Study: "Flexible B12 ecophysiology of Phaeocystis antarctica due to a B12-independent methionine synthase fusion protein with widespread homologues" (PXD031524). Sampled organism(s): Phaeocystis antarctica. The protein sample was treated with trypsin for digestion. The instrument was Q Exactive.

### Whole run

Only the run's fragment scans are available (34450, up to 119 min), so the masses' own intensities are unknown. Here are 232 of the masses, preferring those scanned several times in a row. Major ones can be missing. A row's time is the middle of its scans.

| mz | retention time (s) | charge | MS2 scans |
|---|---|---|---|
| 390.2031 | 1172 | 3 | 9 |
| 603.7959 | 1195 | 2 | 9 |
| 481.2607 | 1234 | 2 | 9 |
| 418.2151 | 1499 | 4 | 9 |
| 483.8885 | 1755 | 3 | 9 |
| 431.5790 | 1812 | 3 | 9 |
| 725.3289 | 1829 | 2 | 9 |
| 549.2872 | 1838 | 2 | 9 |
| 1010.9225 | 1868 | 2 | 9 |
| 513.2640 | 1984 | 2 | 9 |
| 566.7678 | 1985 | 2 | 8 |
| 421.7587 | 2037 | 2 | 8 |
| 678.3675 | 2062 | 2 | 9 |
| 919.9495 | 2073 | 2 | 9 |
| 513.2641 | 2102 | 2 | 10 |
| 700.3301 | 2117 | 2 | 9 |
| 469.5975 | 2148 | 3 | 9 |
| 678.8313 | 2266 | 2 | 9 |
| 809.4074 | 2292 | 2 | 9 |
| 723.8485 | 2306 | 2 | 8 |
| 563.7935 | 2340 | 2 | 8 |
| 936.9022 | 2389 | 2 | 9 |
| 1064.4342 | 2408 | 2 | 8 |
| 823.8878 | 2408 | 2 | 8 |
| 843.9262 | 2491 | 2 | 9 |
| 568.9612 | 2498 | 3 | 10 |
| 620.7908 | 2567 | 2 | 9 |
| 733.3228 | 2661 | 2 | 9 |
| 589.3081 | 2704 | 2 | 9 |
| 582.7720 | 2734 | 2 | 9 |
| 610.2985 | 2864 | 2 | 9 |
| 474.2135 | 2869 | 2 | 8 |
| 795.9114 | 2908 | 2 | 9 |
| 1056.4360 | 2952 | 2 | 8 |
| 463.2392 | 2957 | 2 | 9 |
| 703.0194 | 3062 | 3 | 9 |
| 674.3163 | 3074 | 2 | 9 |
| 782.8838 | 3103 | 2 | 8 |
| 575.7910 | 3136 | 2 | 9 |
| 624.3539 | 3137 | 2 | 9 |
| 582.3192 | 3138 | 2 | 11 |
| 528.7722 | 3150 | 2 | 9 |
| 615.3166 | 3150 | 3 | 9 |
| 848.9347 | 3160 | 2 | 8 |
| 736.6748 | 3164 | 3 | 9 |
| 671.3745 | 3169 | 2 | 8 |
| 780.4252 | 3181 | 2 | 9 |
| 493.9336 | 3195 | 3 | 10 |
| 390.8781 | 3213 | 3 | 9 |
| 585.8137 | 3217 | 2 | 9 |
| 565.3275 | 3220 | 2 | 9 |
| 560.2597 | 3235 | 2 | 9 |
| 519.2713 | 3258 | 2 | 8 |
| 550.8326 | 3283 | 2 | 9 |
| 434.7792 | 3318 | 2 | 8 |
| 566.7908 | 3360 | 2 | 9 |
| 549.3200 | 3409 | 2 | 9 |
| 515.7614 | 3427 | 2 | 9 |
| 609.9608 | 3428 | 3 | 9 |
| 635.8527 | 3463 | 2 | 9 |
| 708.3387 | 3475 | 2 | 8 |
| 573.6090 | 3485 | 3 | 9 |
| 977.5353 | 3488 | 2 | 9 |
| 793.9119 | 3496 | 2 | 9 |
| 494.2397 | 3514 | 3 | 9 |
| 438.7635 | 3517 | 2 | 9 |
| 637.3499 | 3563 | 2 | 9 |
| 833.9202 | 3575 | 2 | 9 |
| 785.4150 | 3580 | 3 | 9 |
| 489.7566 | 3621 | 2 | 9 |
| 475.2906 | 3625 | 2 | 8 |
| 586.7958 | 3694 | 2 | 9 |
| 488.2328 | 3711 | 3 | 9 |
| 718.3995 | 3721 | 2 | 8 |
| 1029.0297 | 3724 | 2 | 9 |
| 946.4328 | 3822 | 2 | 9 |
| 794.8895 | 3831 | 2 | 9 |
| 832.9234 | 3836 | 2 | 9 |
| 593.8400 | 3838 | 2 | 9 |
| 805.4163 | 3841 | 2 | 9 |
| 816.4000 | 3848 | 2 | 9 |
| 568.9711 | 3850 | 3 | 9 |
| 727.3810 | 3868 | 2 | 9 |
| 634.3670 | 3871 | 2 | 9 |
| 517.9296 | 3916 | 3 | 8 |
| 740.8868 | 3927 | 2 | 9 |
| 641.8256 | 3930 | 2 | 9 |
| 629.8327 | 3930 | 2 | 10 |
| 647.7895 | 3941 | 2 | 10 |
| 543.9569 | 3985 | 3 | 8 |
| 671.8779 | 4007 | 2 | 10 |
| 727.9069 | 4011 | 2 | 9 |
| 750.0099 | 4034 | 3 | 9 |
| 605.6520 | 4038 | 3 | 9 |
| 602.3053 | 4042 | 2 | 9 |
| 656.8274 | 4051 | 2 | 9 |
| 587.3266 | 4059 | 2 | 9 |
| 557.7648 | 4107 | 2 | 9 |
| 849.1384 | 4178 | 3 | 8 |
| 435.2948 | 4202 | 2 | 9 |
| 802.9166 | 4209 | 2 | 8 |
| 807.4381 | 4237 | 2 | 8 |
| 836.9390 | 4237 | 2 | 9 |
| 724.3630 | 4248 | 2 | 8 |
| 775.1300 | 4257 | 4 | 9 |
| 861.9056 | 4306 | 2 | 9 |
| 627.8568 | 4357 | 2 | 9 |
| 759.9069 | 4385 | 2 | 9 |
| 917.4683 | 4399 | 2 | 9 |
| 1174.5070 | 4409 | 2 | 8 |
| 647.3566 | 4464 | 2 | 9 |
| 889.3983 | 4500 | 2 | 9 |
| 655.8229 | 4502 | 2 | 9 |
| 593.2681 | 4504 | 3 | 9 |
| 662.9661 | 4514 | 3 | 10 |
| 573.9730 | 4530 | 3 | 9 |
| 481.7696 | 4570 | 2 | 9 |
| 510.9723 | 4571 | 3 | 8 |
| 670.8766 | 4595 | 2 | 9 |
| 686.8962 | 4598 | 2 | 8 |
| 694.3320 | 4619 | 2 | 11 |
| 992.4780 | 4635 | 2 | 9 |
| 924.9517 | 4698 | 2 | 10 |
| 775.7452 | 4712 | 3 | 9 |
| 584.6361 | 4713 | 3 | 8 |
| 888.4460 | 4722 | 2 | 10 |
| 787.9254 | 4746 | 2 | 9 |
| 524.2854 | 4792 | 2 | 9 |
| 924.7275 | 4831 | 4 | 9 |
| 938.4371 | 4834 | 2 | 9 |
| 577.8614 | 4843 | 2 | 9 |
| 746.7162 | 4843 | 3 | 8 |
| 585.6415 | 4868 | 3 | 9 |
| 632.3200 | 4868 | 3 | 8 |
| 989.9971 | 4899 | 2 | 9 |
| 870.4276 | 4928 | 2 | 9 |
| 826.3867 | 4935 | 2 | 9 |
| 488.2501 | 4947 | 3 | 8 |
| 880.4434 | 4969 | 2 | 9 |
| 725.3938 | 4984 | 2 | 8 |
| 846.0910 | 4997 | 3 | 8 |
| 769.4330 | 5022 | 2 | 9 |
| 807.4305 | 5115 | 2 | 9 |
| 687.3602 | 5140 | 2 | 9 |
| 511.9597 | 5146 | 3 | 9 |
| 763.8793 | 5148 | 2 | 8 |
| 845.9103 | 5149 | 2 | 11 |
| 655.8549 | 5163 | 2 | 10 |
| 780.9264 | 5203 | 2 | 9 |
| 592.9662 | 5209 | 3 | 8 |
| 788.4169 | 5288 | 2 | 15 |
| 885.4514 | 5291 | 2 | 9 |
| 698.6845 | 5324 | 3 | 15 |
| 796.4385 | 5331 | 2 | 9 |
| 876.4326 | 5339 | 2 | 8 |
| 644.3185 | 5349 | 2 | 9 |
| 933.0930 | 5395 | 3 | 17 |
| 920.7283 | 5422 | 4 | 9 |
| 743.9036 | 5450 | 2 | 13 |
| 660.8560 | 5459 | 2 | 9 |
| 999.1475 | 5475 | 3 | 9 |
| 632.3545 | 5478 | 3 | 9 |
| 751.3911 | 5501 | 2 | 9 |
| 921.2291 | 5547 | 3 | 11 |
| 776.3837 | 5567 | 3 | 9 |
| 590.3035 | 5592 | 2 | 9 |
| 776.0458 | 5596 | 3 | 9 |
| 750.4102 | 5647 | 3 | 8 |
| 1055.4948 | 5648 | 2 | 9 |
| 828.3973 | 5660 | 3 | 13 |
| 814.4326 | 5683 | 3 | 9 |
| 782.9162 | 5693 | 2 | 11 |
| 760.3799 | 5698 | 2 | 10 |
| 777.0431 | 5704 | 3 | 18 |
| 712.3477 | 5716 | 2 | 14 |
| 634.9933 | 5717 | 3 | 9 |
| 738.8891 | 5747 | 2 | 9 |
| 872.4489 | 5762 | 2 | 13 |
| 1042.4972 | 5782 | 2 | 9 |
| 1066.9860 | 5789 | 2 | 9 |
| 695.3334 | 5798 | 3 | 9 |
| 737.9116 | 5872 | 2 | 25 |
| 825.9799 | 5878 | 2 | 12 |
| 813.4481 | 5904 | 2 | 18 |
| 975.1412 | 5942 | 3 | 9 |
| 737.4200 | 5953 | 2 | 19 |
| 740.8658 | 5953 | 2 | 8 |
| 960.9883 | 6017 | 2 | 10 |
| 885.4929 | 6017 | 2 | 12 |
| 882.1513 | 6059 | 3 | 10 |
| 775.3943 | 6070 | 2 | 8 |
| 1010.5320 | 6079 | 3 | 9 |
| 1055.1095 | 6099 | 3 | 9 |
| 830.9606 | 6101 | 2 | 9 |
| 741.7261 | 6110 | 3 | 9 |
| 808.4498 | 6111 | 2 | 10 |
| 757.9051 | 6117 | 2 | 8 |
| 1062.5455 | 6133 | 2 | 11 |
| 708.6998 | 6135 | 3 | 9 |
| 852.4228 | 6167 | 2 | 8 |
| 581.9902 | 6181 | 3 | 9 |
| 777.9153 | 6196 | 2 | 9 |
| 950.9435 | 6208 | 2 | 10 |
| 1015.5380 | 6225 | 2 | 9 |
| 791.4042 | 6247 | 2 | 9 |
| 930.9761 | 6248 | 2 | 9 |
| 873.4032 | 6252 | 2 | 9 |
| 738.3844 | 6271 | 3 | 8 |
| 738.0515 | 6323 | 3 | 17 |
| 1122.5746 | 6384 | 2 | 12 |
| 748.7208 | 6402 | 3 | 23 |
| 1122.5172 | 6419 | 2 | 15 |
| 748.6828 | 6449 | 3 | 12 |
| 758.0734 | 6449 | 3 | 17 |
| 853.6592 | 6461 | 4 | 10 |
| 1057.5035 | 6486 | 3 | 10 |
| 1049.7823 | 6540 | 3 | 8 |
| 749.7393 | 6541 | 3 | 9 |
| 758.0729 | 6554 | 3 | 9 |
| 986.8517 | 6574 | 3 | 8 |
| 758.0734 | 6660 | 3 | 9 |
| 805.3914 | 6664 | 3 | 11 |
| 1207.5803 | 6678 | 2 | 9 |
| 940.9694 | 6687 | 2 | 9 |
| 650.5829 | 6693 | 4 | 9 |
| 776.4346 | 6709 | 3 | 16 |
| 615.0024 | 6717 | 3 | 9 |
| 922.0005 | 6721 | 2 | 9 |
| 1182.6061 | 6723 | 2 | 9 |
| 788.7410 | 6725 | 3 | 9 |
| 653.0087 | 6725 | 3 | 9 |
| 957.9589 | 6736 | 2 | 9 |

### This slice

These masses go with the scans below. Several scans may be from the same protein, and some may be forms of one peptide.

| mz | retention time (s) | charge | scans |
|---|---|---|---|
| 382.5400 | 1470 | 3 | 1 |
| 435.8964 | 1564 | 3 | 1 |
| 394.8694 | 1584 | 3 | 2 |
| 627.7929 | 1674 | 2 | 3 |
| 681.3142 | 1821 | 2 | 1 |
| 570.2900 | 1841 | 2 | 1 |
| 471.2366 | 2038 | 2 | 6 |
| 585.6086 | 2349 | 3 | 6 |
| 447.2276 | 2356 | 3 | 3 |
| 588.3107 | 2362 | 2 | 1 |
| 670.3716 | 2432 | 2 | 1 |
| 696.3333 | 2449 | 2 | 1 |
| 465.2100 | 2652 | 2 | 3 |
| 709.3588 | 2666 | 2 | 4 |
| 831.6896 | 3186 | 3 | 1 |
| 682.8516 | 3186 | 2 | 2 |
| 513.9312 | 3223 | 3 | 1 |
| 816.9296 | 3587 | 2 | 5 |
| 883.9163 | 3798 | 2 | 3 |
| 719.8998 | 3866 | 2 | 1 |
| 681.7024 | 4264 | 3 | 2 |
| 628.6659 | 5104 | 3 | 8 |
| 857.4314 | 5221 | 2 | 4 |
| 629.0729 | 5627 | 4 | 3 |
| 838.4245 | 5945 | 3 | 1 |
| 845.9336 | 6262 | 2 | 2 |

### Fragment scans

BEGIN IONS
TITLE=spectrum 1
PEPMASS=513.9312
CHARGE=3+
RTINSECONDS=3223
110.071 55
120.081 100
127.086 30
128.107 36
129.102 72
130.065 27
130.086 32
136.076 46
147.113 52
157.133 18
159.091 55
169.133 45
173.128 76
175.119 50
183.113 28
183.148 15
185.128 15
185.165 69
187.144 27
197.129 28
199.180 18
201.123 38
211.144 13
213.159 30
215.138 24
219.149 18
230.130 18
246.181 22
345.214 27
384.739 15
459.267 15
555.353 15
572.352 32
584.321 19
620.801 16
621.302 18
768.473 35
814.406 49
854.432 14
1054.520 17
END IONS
Interpreted peaks: y1 +K = 147.113; y2 +V = 246.181; y7 = 854.432; y9 +AE = 1054.520; y10^2 +W = 620.801; b2 +VT = 201.123; y1-18 = 129.102; y1-17 = 130.086; b2-18 = 183.113; a2 = 173.128; H immonium = 110.071; W immonium = 159.091; y10^2 13C = 621.302
Proposed sequence: VTVWAEHLNDEVK
Match probability: 99%
Protein: Ribosomal protein L3 (PANT1444_LOCUS20510, A0A7S0NGC1)

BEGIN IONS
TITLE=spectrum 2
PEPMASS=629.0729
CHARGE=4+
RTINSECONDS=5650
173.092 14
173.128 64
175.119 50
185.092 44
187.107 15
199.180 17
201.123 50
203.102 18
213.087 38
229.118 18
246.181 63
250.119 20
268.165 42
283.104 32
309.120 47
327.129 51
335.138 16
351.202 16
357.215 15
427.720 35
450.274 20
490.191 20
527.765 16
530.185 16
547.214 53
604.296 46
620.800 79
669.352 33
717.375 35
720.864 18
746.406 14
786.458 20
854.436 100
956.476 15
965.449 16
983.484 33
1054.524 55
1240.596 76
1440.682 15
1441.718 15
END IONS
Against scan 1, this peptide measures about 973.49 Da heavier. The peaks in common include scan 1's y2, y7, y9 and y10^2.
Interpreted peaks: y2 +VK = 246.181; y5 +NDE = 604.296; y6 +L = 717.375; y7 +H = 854.436; y7^2 = 427.720; y8 +E = 983.484; y9 +A = 1054.524; y9^2 = 527.765; y10 +W = 1240.596; y10^2 = 620.800; y12^2 +TV = 720.864; y18^3 = 669.352; y3-18 = 357.215; b2-18 = 213.087; b3-18 = 327.129; b4-18 = 490.191; b5-18 = 547.214; b9-18 = 956.476; a2 = 203.102; int(VT-28) = 173.128; int(VT) = 201.123; int(EV) = 229.118; int(PAV) = 268.165
Proposed sequence: ETNYGLKPAVTVWAEHLNDEVK
Match probability: 90%
Protein: Ribosomal protein L3 (PANT1444_LOCUS20510, A0A7S0NGC1)

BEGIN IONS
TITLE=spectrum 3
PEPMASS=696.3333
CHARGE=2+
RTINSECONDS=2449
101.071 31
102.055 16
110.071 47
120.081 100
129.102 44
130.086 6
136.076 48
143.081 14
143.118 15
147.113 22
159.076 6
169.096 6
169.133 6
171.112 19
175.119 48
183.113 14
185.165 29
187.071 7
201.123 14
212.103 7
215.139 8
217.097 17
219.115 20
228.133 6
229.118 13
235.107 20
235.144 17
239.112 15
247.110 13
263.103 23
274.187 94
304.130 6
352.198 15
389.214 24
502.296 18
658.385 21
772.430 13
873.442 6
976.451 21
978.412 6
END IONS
Interpreted peaks: y1 +R = 175.119; y2 +V = 274.187; y3 +D = 389.214; y4 +I = 502.296; y6 +GV = 658.385; y7 +N = 772.430; b2 +FD = 263.103; a2 = 235.107; int(ID-28) = 201.123; int(ID) = 229.118; E immonium = 102.055; F immonium = 120.081
Proposed sequence: FDENNNGVIDVR
Match probability: 99%
Protein: Uncharacterized protein (PANT1444_LOCUS16338, A0A7S0F2C4)

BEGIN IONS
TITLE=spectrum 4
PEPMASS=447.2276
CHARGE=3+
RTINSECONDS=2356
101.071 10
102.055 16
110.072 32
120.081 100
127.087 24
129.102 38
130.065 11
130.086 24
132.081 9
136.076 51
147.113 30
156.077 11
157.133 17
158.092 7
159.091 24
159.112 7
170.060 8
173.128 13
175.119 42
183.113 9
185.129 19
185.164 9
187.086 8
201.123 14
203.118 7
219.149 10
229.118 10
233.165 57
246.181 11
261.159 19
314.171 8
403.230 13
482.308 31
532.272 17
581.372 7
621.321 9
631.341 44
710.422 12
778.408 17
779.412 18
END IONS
Interpreted peaks: y1 +K = 147.113; y2 +V = 246.181; y1-18 = 129.102; y1-17 = 130.086; E immonium = 102.055; H immonium = 110.072; W immonium = 159.091
Proposed sequence: VWAEHLNDEVK
Match probability: 55%
Close rivals: something else - 45%
Protein: Ribosomal protein L3 (PANT1444_LOCUS20510, A0A7S0NGC1), if the peptide is right

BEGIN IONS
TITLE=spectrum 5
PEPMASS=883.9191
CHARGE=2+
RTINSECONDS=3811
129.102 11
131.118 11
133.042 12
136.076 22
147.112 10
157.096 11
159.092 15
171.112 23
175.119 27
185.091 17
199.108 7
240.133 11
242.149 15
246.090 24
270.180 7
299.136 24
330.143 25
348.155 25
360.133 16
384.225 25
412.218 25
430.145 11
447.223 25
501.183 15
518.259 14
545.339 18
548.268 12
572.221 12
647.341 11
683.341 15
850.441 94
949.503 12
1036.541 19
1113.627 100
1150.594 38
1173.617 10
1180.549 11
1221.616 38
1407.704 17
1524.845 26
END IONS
Interpreted peaks: y1 +R = 175.119; y7 = 850.441; y8 +V = 949.503; y9 +S = 1036.541; y10 +N = 1150.594; y11 +A = 1221.616; y12 +W = 1407.704; b2 +NM = 246.090; b3 +N = 360.133; Y immonium = 136.076; W immonium = 159.092
Proposed sequence: NMNWANSVPTYQVSR
Match probability: 99%
Protein: 2-oxoacid dehydrogenase acyltransferase catalytic domain-containing protein (PANT1444_LOCUS6240, A0A7S0ECH2)

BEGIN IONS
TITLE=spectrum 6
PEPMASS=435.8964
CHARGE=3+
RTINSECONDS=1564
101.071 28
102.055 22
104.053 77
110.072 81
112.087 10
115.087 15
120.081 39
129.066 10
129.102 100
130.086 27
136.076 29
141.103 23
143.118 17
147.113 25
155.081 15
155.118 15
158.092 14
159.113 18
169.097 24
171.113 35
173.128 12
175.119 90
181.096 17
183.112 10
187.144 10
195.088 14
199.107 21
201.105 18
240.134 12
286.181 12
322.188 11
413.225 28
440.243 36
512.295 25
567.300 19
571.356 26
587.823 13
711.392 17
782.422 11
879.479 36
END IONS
Interpreted peaks: y1 +R = 175.119; y3 +TH = 413.225; y4 +V = 512.295; y6 +AQ = 711.392; y7 +A = 782.422; y8 +P = 879.479; y8^2 = 440.243; y11^2 +PPT = 587.823; y1-17 = 158.092; a2 = 201.105; int(PA-28) = 141.103; int(PA) = 169.097; int(PT-28) = 171.113; int(PT-18) = 181.096; int(PT) = 199.107; int(PAA) = 240.134; Q immonium = 101.071; M immonium = 104.053; H immonium = 110.072; R-17 immonium = 112.087
Proposed sequence: MPPTPAAQVTHR
Match probability: 99%
Protein: UAS domain-containing protein (PANT1444_LOCUS3942, A0A7S0HA08)

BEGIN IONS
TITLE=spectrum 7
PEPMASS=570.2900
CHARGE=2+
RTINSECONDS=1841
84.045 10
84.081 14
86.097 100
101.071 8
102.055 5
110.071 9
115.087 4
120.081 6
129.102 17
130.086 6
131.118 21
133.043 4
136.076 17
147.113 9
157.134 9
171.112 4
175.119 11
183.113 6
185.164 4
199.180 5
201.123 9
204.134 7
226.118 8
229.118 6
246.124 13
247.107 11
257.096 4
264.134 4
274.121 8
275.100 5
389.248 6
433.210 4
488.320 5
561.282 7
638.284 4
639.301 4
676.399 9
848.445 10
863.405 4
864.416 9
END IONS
Interpreted peaks: y1 +R = 175.119; y3 +TL = 389.248; y4 +V = 488.320; y6 +ST = 676.399; y8 +GD = 848.445; b2-18 = 274.121; b2-17 = 275.100; a1 = 101.071; a2 = 264.134; precursor-18^2 = 561.282; int(TV-18) = 183.113; int(TV) = 201.123; Q-17 immonium = 84.045; L/I immonium = 86.097; Y immonium = 136.076
Proposed sequence: QYGDSTVTLR
Match probability: 99%
Protein: inorganic diphosphatase (PANT1444_LOCUS18745, A0A7S0HZZ9)

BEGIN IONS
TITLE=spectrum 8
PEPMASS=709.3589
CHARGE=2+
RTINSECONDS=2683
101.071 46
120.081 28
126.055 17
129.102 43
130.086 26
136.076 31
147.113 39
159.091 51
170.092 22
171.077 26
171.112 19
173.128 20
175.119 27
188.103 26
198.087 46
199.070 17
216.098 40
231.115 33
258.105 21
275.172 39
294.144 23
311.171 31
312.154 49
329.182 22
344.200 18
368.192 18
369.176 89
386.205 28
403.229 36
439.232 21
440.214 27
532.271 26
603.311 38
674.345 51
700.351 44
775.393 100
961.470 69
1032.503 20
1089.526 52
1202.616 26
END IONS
Interpreted peaks: y1 +R = 175.119; y9 = 1032.503; y10 +G = 1089.526; y11 +I = 1202.616; b2 +QS = 216.098; b3 +I = 329.182; b4 +G = 386.205; b2-18 = 198.087; b2-17 = 199.070; b3-18 = 311.171; b3-17 = 312.154; b4-18 = 368.192; b4-17 = 369.176; a1 = 101.071; a2 = 188.103; precursor-18^2 = 700.351; int(IG) = 171.112
Proposed sequence: QSIGEPGTQLTMR
Match probability: 90%
Protein: DNA-directed RNA polymerase (rpoC2, G9FID0)

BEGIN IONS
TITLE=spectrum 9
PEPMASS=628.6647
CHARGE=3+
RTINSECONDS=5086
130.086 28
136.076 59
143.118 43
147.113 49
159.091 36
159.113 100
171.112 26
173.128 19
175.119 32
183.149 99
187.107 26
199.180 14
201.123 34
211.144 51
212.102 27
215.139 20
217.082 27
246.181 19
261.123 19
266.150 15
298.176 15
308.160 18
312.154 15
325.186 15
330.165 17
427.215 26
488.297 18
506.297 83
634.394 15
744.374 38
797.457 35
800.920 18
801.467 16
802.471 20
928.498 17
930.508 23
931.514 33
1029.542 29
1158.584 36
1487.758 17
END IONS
Interpreted peaks: y1 +K = 147.113; y2 +V = 246.181; y4 +PY = 506.297; y5 +K = 634.394; y6 +Y = 797.457; y7 +M = 928.498; y8 +T = 1029.542; y9 +E = 1158.584; y12 +SEI = 1487.758; y12^2 = 744.374; y13^2 +L = 800.920; b2 +SV = 187.107; y1-17 = 130.086; b3-18 = 266.150; a2 = 159.113; int(LS-28) = 173.128; int(PL-28) = 183.149; int(LS) = 201.123; int(PL) = 211.144; int(SE) = 217.082; int(PY) = 261.123; int(PLS) = 298.176; int(LSE-18) = 312.154; int(LSE) = 330.165; int(PLSE) = 427.215; Y immonium = 136.076
Proposed sequence: SVPLSEIETMYKPYVK
Match probability: 99%
Protein: ABC transporter domain-containing protein (PANT1444_LOCUS4614, A0A7S0E6W2)

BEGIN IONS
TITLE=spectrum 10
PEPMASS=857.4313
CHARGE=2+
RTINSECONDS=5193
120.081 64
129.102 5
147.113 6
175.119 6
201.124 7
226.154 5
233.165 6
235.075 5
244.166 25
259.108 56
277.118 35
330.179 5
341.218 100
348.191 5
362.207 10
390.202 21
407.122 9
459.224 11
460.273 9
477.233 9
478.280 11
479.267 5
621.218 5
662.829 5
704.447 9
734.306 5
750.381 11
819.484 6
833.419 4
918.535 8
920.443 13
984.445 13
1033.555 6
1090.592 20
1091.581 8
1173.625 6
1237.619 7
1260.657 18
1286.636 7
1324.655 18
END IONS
Interpreted peaks: none
Proposed sequence: unidentified

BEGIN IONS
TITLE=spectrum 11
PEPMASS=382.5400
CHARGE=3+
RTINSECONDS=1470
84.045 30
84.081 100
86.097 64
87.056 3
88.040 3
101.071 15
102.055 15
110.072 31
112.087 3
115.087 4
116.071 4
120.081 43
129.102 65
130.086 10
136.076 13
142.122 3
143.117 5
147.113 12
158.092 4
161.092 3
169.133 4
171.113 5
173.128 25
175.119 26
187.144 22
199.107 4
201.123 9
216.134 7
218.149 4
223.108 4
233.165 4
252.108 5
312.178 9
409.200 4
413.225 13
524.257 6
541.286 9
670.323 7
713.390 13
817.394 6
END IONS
Interpreted peaks: y1 +R = 175.119; y2 +H = 312.178; y3 +T = 413.225; y4 +Q = 541.286; y5 +E = 670.323; y6 +F = 817.394; y6^2 = 409.200; b2 +KS = 216.134; y1-17 = 158.092; y4-17 = 524.257; b2-17 = 199.107; E-18 immonium = 84.045; K-17 immonium = 84.081; L/I immonium = 86.097; Q immonium = 101.071; E immonium = 102.055; H immonium = 110.072; R-17 immonium = 112.087; F immonium = 120.081
Proposed sequence: KSLFEQTHR
Match probability: 99%
Protein: Ribosomal protein L3 (PANT1444_LOCUS20510, A0A7S0NGC1)

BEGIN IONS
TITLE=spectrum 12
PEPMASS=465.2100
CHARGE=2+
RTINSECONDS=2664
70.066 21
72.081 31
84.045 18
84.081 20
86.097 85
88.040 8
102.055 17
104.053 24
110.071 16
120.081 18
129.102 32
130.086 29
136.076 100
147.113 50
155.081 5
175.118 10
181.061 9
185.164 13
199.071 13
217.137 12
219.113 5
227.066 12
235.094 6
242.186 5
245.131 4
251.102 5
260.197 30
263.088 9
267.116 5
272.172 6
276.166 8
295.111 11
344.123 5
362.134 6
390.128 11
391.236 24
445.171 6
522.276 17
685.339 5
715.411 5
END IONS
Interpreted peaks: y1 +K = 147.113; y2 +L = 260.197; y3 +M = 391.236; y4 +M = 522.276; y5 +Y = 685.339; y1-18 = 129.102; y1-17 = 130.086; y2-18 = 242.186; b2-18 = 227.066; b3-18 = 390.128; a1 = 102.055; int(ML-28) = 217.137; int(MM-28) = 235.094; int(ML) = 245.131; int(MM) = 263.088; int(YM-28) = 267.116; int(YM) = 295.111; E-18 immonium = 84.045; K-17 immonium = 84.081; L/I immonium = 86.097; D immonium = 88.040; M immonium = 104.053; Y immonium = 136.076
Proposed sequence: EDYMMLK
Match probability: 99%
Protein: Ribosomal protein L3 (PANT1444_LOCUS20510, A0A7S0NGC1)

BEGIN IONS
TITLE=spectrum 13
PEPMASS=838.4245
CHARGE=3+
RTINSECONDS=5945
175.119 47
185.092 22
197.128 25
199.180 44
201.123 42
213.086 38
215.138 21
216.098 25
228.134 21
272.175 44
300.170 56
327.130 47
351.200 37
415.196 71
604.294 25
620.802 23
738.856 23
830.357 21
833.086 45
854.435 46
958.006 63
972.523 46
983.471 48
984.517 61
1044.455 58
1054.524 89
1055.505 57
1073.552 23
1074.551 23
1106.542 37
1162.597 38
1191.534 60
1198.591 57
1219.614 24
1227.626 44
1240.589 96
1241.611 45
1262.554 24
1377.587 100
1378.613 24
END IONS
The same neutral mass as scan 2, in a different charge state, but 5 min later. Recurring here: that scan's y5, y7, y8, y9, y10 and y10^2.
Interpreted peaks: y5 = 604.294; y7 +HL = 854.435; y8 +E = 983.471; y9 +A = 1054.524; y10 +W = 1240.589; y10^2 = 620.802; b10 = 1073.552; b2-18 = 213.086; b3-18 = 327.130; b10 13C = 1074.551
Proposed sequence: ETNYGLKPAVTVWAEHLNDEVK
Match probability: 90%
Protein: Ribosomal protein L3 (PANT1444_LOCUS20510, A0A7S0NGC1)

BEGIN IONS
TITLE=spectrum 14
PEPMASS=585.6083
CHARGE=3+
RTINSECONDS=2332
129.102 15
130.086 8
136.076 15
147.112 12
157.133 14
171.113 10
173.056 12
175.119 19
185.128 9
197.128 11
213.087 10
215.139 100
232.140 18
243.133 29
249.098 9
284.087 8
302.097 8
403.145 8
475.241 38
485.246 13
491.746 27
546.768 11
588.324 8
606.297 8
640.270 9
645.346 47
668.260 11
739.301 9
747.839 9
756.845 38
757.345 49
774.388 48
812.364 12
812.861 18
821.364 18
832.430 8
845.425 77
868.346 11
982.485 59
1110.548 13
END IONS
Interpreted peaks: y1 +K = 147.112; y8 = 982.485; y8^2 = 491.746; y1-18 = 129.102; y1-17 = 130.086; y13-17^2 = 747.839
Proposed sequence: GSVENNATTEFDLTEK
Match probability: 60%
Close rivals: something else - 40%
Protein: Ribosomal protein L3 (PANT1444_LOCUS20510, A0A7S0NGC1), if the peptide is right

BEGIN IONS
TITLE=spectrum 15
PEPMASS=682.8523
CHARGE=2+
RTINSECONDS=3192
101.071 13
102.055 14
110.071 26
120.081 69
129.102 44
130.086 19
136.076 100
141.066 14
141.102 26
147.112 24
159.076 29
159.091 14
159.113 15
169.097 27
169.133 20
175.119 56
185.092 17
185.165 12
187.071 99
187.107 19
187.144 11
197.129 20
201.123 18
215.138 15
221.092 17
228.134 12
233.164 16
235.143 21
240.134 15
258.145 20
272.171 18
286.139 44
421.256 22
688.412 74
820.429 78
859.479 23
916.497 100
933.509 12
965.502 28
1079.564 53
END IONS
Interpreted peaks: y1 +R = 175.119; y3 +FV = 421.256; y6 +PAV = 688.412; y8 +GN = 859.479; y9 +G = 916.497; y10 +Y = 1079.564; b2 +GE = 187.071; b3 +V = 286.139; a2 = 159.076; a3 = 258.145; int(PA-28) = 141.102; int(PA) = 169.097; int(YG) = 221.092; E immonium = 102.055; F immonium = 120.081; Y immonium = 136.076
Proposed sequence: GEVYGGNPAVFVR
Match probability: 99%
Protein: Dynactin subunit 6 (PANT1444_LOCUS11543, A0A7S0EPL1)

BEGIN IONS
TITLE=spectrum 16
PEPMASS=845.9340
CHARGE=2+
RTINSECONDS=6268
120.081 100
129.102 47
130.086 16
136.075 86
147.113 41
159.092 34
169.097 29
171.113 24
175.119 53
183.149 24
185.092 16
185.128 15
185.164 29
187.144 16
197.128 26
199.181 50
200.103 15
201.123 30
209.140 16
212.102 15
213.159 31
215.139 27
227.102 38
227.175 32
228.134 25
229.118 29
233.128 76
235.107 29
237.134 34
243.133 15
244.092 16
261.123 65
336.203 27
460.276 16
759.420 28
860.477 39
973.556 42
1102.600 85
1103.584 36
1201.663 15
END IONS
Interpreted peaks: y1 +K = 147.113; y4 +AEL = 460.276; y7 +DLA = 759.420; y8 +T = 860.477; y9 +L = 973.556; y10 +E = 1102.600; y11 +V = 1201.663; y1-18 = 129.102; y1-17 = 130.086; Y immonium = 136.075
Proposed sequence: GGDPYVELTDLAAELK
Match probability: 90%
Protein: RING-type E3 ubiquitin transferase (PANT1444_LOCUS3808, A0A7S0HCS4)

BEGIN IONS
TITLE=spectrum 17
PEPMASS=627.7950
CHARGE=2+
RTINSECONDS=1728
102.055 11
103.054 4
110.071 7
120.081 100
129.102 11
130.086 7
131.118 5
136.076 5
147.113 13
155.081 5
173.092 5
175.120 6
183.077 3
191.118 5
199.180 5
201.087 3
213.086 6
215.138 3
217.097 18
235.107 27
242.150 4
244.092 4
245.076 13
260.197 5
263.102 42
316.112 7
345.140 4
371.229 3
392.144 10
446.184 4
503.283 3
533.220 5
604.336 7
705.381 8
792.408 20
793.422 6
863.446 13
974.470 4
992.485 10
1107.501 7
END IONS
Interpreted peaks: y1 +K = 147.113; y2 +I = 260.197; y4 +NE = 503.283; y6 +TT = 705.381; y7 +S = 792.408; y8 +A = 863.446; y9 +E = 992.485; b2 +FD = 263.102; b3 +E = 392.144; y1-18 = 129.102; y1-17 = 130.086; y3-18 = 371.229; y9-18 = 974.470; a2 = 235.107; int(EA-28) = 173.092; int(EA-18) = 183.077; int(EA) = 201.087; int(NE) = 244.092; int(DE) = 245.076; int(DEA) = 316.112; int(TNE) = 345.140; int(TTNE) = 446.184; E immonium = 102.055; F immonium = 120.081
Proposed sequence: FDEASTTNEIK
Match probability: 99%
Protein: DNA-directed RNA polymerase (rpoC2, G9FID0)

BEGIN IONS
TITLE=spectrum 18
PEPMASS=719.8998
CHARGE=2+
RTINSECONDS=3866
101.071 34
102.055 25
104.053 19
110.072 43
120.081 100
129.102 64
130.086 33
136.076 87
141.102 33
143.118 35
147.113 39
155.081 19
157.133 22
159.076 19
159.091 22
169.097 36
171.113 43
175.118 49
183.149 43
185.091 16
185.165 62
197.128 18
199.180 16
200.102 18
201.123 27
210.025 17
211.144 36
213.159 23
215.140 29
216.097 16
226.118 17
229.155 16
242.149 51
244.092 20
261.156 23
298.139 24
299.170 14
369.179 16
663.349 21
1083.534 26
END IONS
Interpreted peaks: y1 +K = 147.113; y2 +N = 261.156; y13^2 = 663.349; b2 +IP = 211.144; y1-18 = 129.102; y1-17 = 130.086; a2 = 183.149; Q immonium = 101.071; E immonium = 102.055
Proposed sequence: IPAEAEALQAAINK
Match probability: 90%
Protein: RanBD1 domain-containing protein (PANT1444_LOCUS1306, A0A7S0H9W1)

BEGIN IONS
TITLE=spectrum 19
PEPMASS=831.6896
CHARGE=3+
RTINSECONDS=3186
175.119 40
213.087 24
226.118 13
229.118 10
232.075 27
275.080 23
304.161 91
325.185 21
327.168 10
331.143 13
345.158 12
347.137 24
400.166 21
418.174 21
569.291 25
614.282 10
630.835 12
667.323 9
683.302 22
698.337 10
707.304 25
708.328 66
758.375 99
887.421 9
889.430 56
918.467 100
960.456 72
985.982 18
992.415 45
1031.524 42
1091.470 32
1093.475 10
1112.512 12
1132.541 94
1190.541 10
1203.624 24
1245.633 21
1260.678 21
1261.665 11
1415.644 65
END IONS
Interpreted peaks: y1 +R = 175.119; y2 +E = 304.161; y5 +YTD = 683.302; y8 +GHD = 992.415; y9 +V = 1091.470; y10 +V = 1190.541; y13 +PGA = 1415.644; y13^2 = 708.328; b3 +VAC(cam) = 331.143; int(PGA) = 226.118; int(PGAV) = 325.185; int(GTW) = 345.158
Proposed sequence: VAC(cam)NC(cam)GTWEPGAVVGHDYTDER
Match probability: 90%
Protein: Uncharacterized protein (PANT1444_LOCUS12319, A0A7S0ERR7)

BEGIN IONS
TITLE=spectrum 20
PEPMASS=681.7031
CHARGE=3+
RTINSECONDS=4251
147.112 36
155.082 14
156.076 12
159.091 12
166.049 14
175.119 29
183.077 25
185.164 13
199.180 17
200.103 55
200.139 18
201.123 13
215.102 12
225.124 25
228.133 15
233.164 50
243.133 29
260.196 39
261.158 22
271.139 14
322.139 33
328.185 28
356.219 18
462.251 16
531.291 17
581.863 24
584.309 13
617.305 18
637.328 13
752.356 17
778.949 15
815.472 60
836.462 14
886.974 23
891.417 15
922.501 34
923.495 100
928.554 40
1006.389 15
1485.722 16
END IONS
Interpreted peaks: y1 +K = 147.112; y2 +L = 260.196; y15^2 = 778.949; y16^2 +D = 836.462; y17^2 +T = 886.974; y18^2 +A = 922.501; b2 +AQ = 200.103; b3 +A = 271.139; b2-17 = 183.077
Proposed sequence: AQATDSGMAIRPLTAAEVLK
Match probability: 90%
Protein: ABC transporter domain-containing protein (PANT1444_LOCUS4614, A0A7S0E6W2)

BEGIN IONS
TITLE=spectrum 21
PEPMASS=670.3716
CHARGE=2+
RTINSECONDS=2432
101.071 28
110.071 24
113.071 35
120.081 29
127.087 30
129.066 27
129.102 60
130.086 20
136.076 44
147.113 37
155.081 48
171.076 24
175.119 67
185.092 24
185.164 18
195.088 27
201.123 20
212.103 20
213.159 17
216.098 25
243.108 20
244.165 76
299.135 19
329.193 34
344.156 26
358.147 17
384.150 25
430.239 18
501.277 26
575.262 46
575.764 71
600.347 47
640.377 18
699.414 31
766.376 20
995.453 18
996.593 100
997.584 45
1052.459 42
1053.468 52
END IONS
Interpreted peaks: y1 +R = 175.119; y3 +PG = 329.193; y4 +T = 430.239; y5 +A = 501.277; y6 +V = 600.347; y7 +V = 699.414; b2 +GA = 129.066; b3 +N = 243.108; b4 +T = 344.156; a2 = 101.071
Proposed sequence: GANTPSLVVATPGR
Match probability: 99%
Protein: Helicase ATP-binding domain-containing protein (PANT1444_LOCUS19023, A0A7S0I0K2)

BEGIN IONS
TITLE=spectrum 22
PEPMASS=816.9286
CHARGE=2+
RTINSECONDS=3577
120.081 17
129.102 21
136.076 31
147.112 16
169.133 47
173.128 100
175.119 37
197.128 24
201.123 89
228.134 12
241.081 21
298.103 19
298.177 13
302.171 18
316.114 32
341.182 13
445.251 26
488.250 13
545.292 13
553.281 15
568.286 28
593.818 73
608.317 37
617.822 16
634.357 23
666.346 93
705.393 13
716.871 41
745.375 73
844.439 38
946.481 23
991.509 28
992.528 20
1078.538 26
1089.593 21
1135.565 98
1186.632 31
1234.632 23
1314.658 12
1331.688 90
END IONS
Interpreted peaks: y1 +R = 175.119; y4 +GNV = 445.251; y5 +Y = 608.317; y6 +H = 745.375; y7 +V = 844.439; y8 +F = 991.509; y9 +S = 1078.538; y10 +G = 1135.565; y10^2 = 568.286; y11 +V = 1234.632; y11^2 = 617.822; y12 +P = 1331.688; y12^2 = 666.346; y13^2 +T = 716.871; b2 +SI = 201.123; b3 +T = 302.171; y12-17 = 1314.658; a2 = 173.128; int(PV-28) = 169.133; int(PV) = 197.128; int(TPV) = 298.177; int(PVGS) = 341.182; int(PVGSF) = 488.250; F immonium = 120.081; Y immonium = 136.076
Proposed sequence: SITPVGSFVHYGNVR
Match probability: 99%
Protein: Ribosomal protein L3 (PANT1444_LOCUS20510, A0A7S0NGC1)

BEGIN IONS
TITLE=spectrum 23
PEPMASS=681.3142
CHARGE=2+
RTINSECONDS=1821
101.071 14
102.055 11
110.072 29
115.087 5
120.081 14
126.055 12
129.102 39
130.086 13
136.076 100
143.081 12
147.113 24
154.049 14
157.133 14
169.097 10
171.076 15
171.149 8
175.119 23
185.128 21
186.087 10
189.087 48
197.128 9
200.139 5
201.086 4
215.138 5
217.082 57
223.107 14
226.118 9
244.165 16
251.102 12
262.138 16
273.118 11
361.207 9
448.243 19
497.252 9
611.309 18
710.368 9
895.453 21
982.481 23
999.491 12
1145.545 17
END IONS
Interpreted peaks: y1 +K = 147.113; y2 +D = 262.138; y3 +V = 361.207; y4 +S = 448.243; y5 +Y = 611.309; y6 +V = 710.368; y8 +GQ = 895.453; y9 +S = 982.481; y10 +Y = 1145.545; b2 +SE = 217.082; y1-18 = 129.102; y1-17 = 130.086; a2 = 189.087; int(GQ) = 186.087; int(YS-28) = 223.107; int(YS) = 251.102; int(SGQ) = 273.118; Q immonium = 101.071; E immonium = 102.055; Y immonium = 136.076
Proposed sequence: SEYSGQVYSVDK
Match probability: 99%
Protein: DNA-directed RNA polymerase (rpoC2, G9FID0)

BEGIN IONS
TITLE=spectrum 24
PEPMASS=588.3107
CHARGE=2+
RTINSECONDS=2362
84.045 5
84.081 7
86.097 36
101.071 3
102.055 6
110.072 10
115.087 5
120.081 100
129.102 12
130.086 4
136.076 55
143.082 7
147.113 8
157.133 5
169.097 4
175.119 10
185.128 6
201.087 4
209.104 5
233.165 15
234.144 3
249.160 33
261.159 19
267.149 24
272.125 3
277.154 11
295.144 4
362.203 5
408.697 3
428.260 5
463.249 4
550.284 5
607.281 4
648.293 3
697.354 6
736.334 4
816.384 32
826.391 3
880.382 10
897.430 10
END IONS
Interpreted peaks: y1 +R = 175.119; y5 = 648.293; y7 +PA = 816.384; y7^2 = 408.697; b2 +FL = 261.159; a2 = 233.165; int(PA) = 169.097; E-18 immonium = 84.045; L/I immonium = 86.097; E immonium = 102.055; F immonium = 120.081
Proposed sequence: FLVPATEENR
Match probability: 30%
Close rivals: something else - 70%
Protein: RING-type E3 ubiquitin transferase (PANT1444_LOCUS3808, A0A7S0HCS4), if the peptide is right

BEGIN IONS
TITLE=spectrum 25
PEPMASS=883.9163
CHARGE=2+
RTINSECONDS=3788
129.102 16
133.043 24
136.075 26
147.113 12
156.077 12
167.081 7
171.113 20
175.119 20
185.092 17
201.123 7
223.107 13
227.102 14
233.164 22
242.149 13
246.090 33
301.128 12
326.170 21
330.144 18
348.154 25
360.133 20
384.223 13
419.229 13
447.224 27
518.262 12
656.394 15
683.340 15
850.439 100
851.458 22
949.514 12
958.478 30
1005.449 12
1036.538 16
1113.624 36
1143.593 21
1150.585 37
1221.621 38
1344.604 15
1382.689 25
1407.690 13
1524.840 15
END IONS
The same precursor as scan 5 and at about the same time. Shared peaks include scan 5's b3, y1, y7, y8, y9, y10, y11 and y12.
Interpreted peaks: y1 +R = 175.119; y7 = 850.439; y8 +V = 949.514; y9 +S = 1036.538; y10 +N = 1150.585; y11 +A = 1221.621; y12 +W = 1407.690; b2 +NM = 246.090; b3 +N = 360.133; Y immonium = 136.075
Proposed sequence: NMNWANSVPTYQVSR
Match probability: 99%
Protein: 2-oxoacid dehydrogenase acyltransferase catalytic domain-containing protein (PANT1444_LOCUS6240, A0A7S0ECH2)

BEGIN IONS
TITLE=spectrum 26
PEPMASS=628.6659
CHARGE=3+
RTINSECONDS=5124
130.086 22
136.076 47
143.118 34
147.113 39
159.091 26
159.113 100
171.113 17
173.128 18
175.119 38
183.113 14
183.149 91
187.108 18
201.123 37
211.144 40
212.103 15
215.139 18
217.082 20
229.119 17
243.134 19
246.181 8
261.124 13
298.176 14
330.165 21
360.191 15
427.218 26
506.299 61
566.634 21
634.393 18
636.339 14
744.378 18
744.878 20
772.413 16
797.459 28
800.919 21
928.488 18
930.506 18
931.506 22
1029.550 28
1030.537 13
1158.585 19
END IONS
Same precursor as scan 9. Recurring here: that scan's y4, y5, y6, y7, y8, y9, y12^2 and y13^2.
Interpreted peaks: y1 +K = 147.113; y2 +V = 246.181; y4 +PY = 506.299; y5 +K = 634.393; y6 +Y = 797.459; y7 +M = 928.488; y8 +T = 1029.550; y9 +E = 1158.585; y10^2 +I = 636.339; y12^2 +SE = 744.378; y13^2 +L = 800.919; y14^3 +P = 566.634; b2 +SV = 187.108; y1-17 = 130.086; a2 = 159.113; int(LS-28) = 173.128; int(LS-18) = 183.113; int(PL-28) = 183.149; int(LS) = 201.123; int(PL) = 211.144; int(EI-28) = 215.139; int(SE) = 217.082; int(EI) = 243.134; int(PY) = 261.124; int(PLS) = 298.176; int(LSE) = 330.165; int(PYV) = 360.191; int(PLSE) = 427.218; Y immonium = 136.076; y12^2 13C = 744.878
Proposed sequence: SVPLSEIETMYKPYVK
Match probability: 99%
Protein: ABC transporter domain-containing protein (PANT1444_LOCUS4614, A0A7S0E6W2)

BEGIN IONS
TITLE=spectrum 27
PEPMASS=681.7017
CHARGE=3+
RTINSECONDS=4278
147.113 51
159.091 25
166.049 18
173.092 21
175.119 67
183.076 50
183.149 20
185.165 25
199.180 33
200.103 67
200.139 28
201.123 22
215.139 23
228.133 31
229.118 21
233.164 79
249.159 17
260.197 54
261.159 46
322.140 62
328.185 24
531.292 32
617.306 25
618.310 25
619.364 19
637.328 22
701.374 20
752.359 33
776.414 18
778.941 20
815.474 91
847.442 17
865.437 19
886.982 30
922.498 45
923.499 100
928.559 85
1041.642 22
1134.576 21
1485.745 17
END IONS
Same precursor as scan 20 and at about the same time. Shared peaks include scan 20's b2, y1, y2, y15^2, y17^2 and y18^2.
Interpreted peaks: y1 +K = 147.113; y2 +L = 260.197; y15^2 = 778.941; y17^2 +TD = 886.982; y18^2 +A = 922.498; b2 +AQ = 200.103; b2-17 = 183.076
Proposed sequence: AQATDSGMAIRPLTAAEVLK
Match probability: 90%
Protein: ABC transporter domain-containing protein (PANT1444_LOCUS4614, A0A7S0E6W2)

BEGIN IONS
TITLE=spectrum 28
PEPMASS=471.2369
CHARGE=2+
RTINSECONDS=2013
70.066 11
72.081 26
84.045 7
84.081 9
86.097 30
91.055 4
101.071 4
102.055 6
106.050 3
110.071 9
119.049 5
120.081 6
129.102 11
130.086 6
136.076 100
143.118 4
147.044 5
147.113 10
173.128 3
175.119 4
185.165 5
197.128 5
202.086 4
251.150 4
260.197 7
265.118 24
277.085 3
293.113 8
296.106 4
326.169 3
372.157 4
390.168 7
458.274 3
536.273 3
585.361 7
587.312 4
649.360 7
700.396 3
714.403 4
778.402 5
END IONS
Interpreted peaks: none
Proposed sequence: no confident match

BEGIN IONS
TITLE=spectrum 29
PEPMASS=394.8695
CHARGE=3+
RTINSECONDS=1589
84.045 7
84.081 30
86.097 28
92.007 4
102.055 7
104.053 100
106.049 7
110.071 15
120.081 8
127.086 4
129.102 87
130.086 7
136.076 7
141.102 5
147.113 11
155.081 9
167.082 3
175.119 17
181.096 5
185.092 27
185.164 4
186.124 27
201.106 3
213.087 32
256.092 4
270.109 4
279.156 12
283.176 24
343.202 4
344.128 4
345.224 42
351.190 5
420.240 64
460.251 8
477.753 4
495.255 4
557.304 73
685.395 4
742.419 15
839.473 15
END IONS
Interpreted peaks: y1 +R = 175.119; y3 +GI = 345.224; y4 +D = 460.251; y5 +P = 557.304; y5^2 = 279.156; y6 +K = 685.395; y6^2 = 343.202; y7 +G = 742.419; y8 +P = 839.473; y8^2 = 420.240; y9^2 +D = 477.753; y10^3 +P = 351.190; b3 +MPD = 344.128; a2 = 201.106; int(PG-28) = 127.086; int(PG) = 155.081; int(PD-28) = 185.092; int(GK) = 186.124; int(PD) = 213.087; int(DPG) = 270.109; int(PGK) = 283.176; int(PDPGK) = 495.255; K-17 immonium = 84.081; L/I immonium = 86.097; M immonium = 104.053
Proposed sequence: MPDPGKPDGIR
Match probability: 99%
Protein: ABC transporter domain-containing protein (PANT1444_LOCUS4614, A0A7S0E6W2)

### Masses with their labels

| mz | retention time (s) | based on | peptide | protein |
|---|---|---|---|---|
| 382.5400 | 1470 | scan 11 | KSLFEQTHR | Ribosomal protein L3 (A0A7S0NGC1) |
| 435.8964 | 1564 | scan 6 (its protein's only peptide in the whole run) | MPPTPAAQVTHR | UAS domain-containing protein (A0A7S0HA08) (rests on one peptide) |
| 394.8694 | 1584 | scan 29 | MPDPGKPDGIR | ABC transporter domain-containing protein (A0A7S0E6W2) |
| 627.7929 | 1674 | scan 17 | FDEASTTNEIK | rpoC2 |
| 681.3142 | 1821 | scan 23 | SEYSGQVYSVDK | rpoC2 |
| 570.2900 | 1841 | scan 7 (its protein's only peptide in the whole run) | QYGDSTVTLR | inorganic diphosphatase (A0A7S0HZZ9) (rests on one peptide) |
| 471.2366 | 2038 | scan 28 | unlabelled | - |
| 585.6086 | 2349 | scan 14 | GSVENNATTEFDLTEK (uncertain) | Ribosomal protein L3 (A0A7S0NGC1), if the peptide is right |
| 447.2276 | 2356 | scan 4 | VWAEHLNDEVK (uncertain) | Ribosomal protein L3 (A0A7S0NGC1), if the peptide is right |
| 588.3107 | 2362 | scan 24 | FLVPATEENR (only a guess) | RING-type E3 ubiquitin transferase (A0A7S0HCS4), if the peptide is right |
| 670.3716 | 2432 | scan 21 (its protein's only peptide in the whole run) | GANTPSLVVATPGR | Helicase ATP-binding domain-containing protein (A0A7S0I0K2) (rests on one peptide) |
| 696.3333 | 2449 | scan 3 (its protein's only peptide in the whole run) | FDENNNGVIDVR | Uncharacterized protein (A0A7S0F2C4) (rests on one peptide) |
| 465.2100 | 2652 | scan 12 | EDYMMLK | Ribosomal protein L3 (A0A7S0NGC1) |
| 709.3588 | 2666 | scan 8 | QSIGEPGTQLTMR | rpoC2 |
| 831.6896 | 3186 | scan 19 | VAC(cam)NC(cam)GTWEPGAVVGHDYTDER | Uncharacterized protein (A0A7S0ERR7) |
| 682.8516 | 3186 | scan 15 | GEVYGGNPAVFVR | Dynactin subunit 6 (A0A7S0EPL1) |
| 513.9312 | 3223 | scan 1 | VTVWAEHLNDEVK | Ribosomal protein L3 (A0A7S0NGC1) |
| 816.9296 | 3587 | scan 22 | SITPVGSFVHYGNVR | Ribosomal protein L3 (A0A7S0NGC1) |
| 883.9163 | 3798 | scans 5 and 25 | NMNWANSVPTYQVSR | 2-oxoacid dehydrogenase acyltransferase catalytic domain-containing protein (A0A7S0ECH2) |
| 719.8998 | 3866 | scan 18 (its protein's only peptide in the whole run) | IPAEAEALQAAINK | RanBD1 domain-containing protein (A0A7S0H9W1) (rests on one peptide) |
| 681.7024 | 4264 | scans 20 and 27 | AQATDSGMAIRPLTAAEVLK | ABC transporter domain-containing protein (A0A7S0E6W2) |
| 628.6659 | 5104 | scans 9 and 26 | SVPLSEIETMYKPYVK | ABC transporter domain-containing protein (A0A7S0E6W2) |
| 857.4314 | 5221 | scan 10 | unlabelled | - |
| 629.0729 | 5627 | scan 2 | ETNYGLKPAVTVWAEHLNDEVK | Ribosomal protein L3 (A0A7S0NGC1) |
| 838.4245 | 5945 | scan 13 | ETNYGLKPAVTVWAEHLNDEVK | Ribosomal protein L3 (A0A7S0NGC1) |
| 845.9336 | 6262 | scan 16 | GGDPYVELTDLAAELK | RING-type E3 ubiquitin transferase (A0A7S0HCS4) |

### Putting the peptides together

- Scans 1, 2, 11, 12, 13 and 22: 5 peptides of Ribosomal protein L3 (PANT1444_LOCUS20510, A0A7S0NGC1). These scans cover residues 94-115, 304-325 and 340-348 of its 389 residues. Scans 4 and 14 may belong here too.
- Scans 8, 17 and 23: 3 peptides of DNA-directed RNA polymerase (rpoC2, G9FID0). These scans cover residues 330-342, 526-536 and 931-942 of its 1275 residues.
- Scans 9, 20, 26, 27 and 29: 3 peptides of ABC transporter domain-containing protein (PANT1444_LOCUS4614, A0A7S0E6W2). These scans cover residues 53-63, 225-240 and 250-269 of its 373 residues.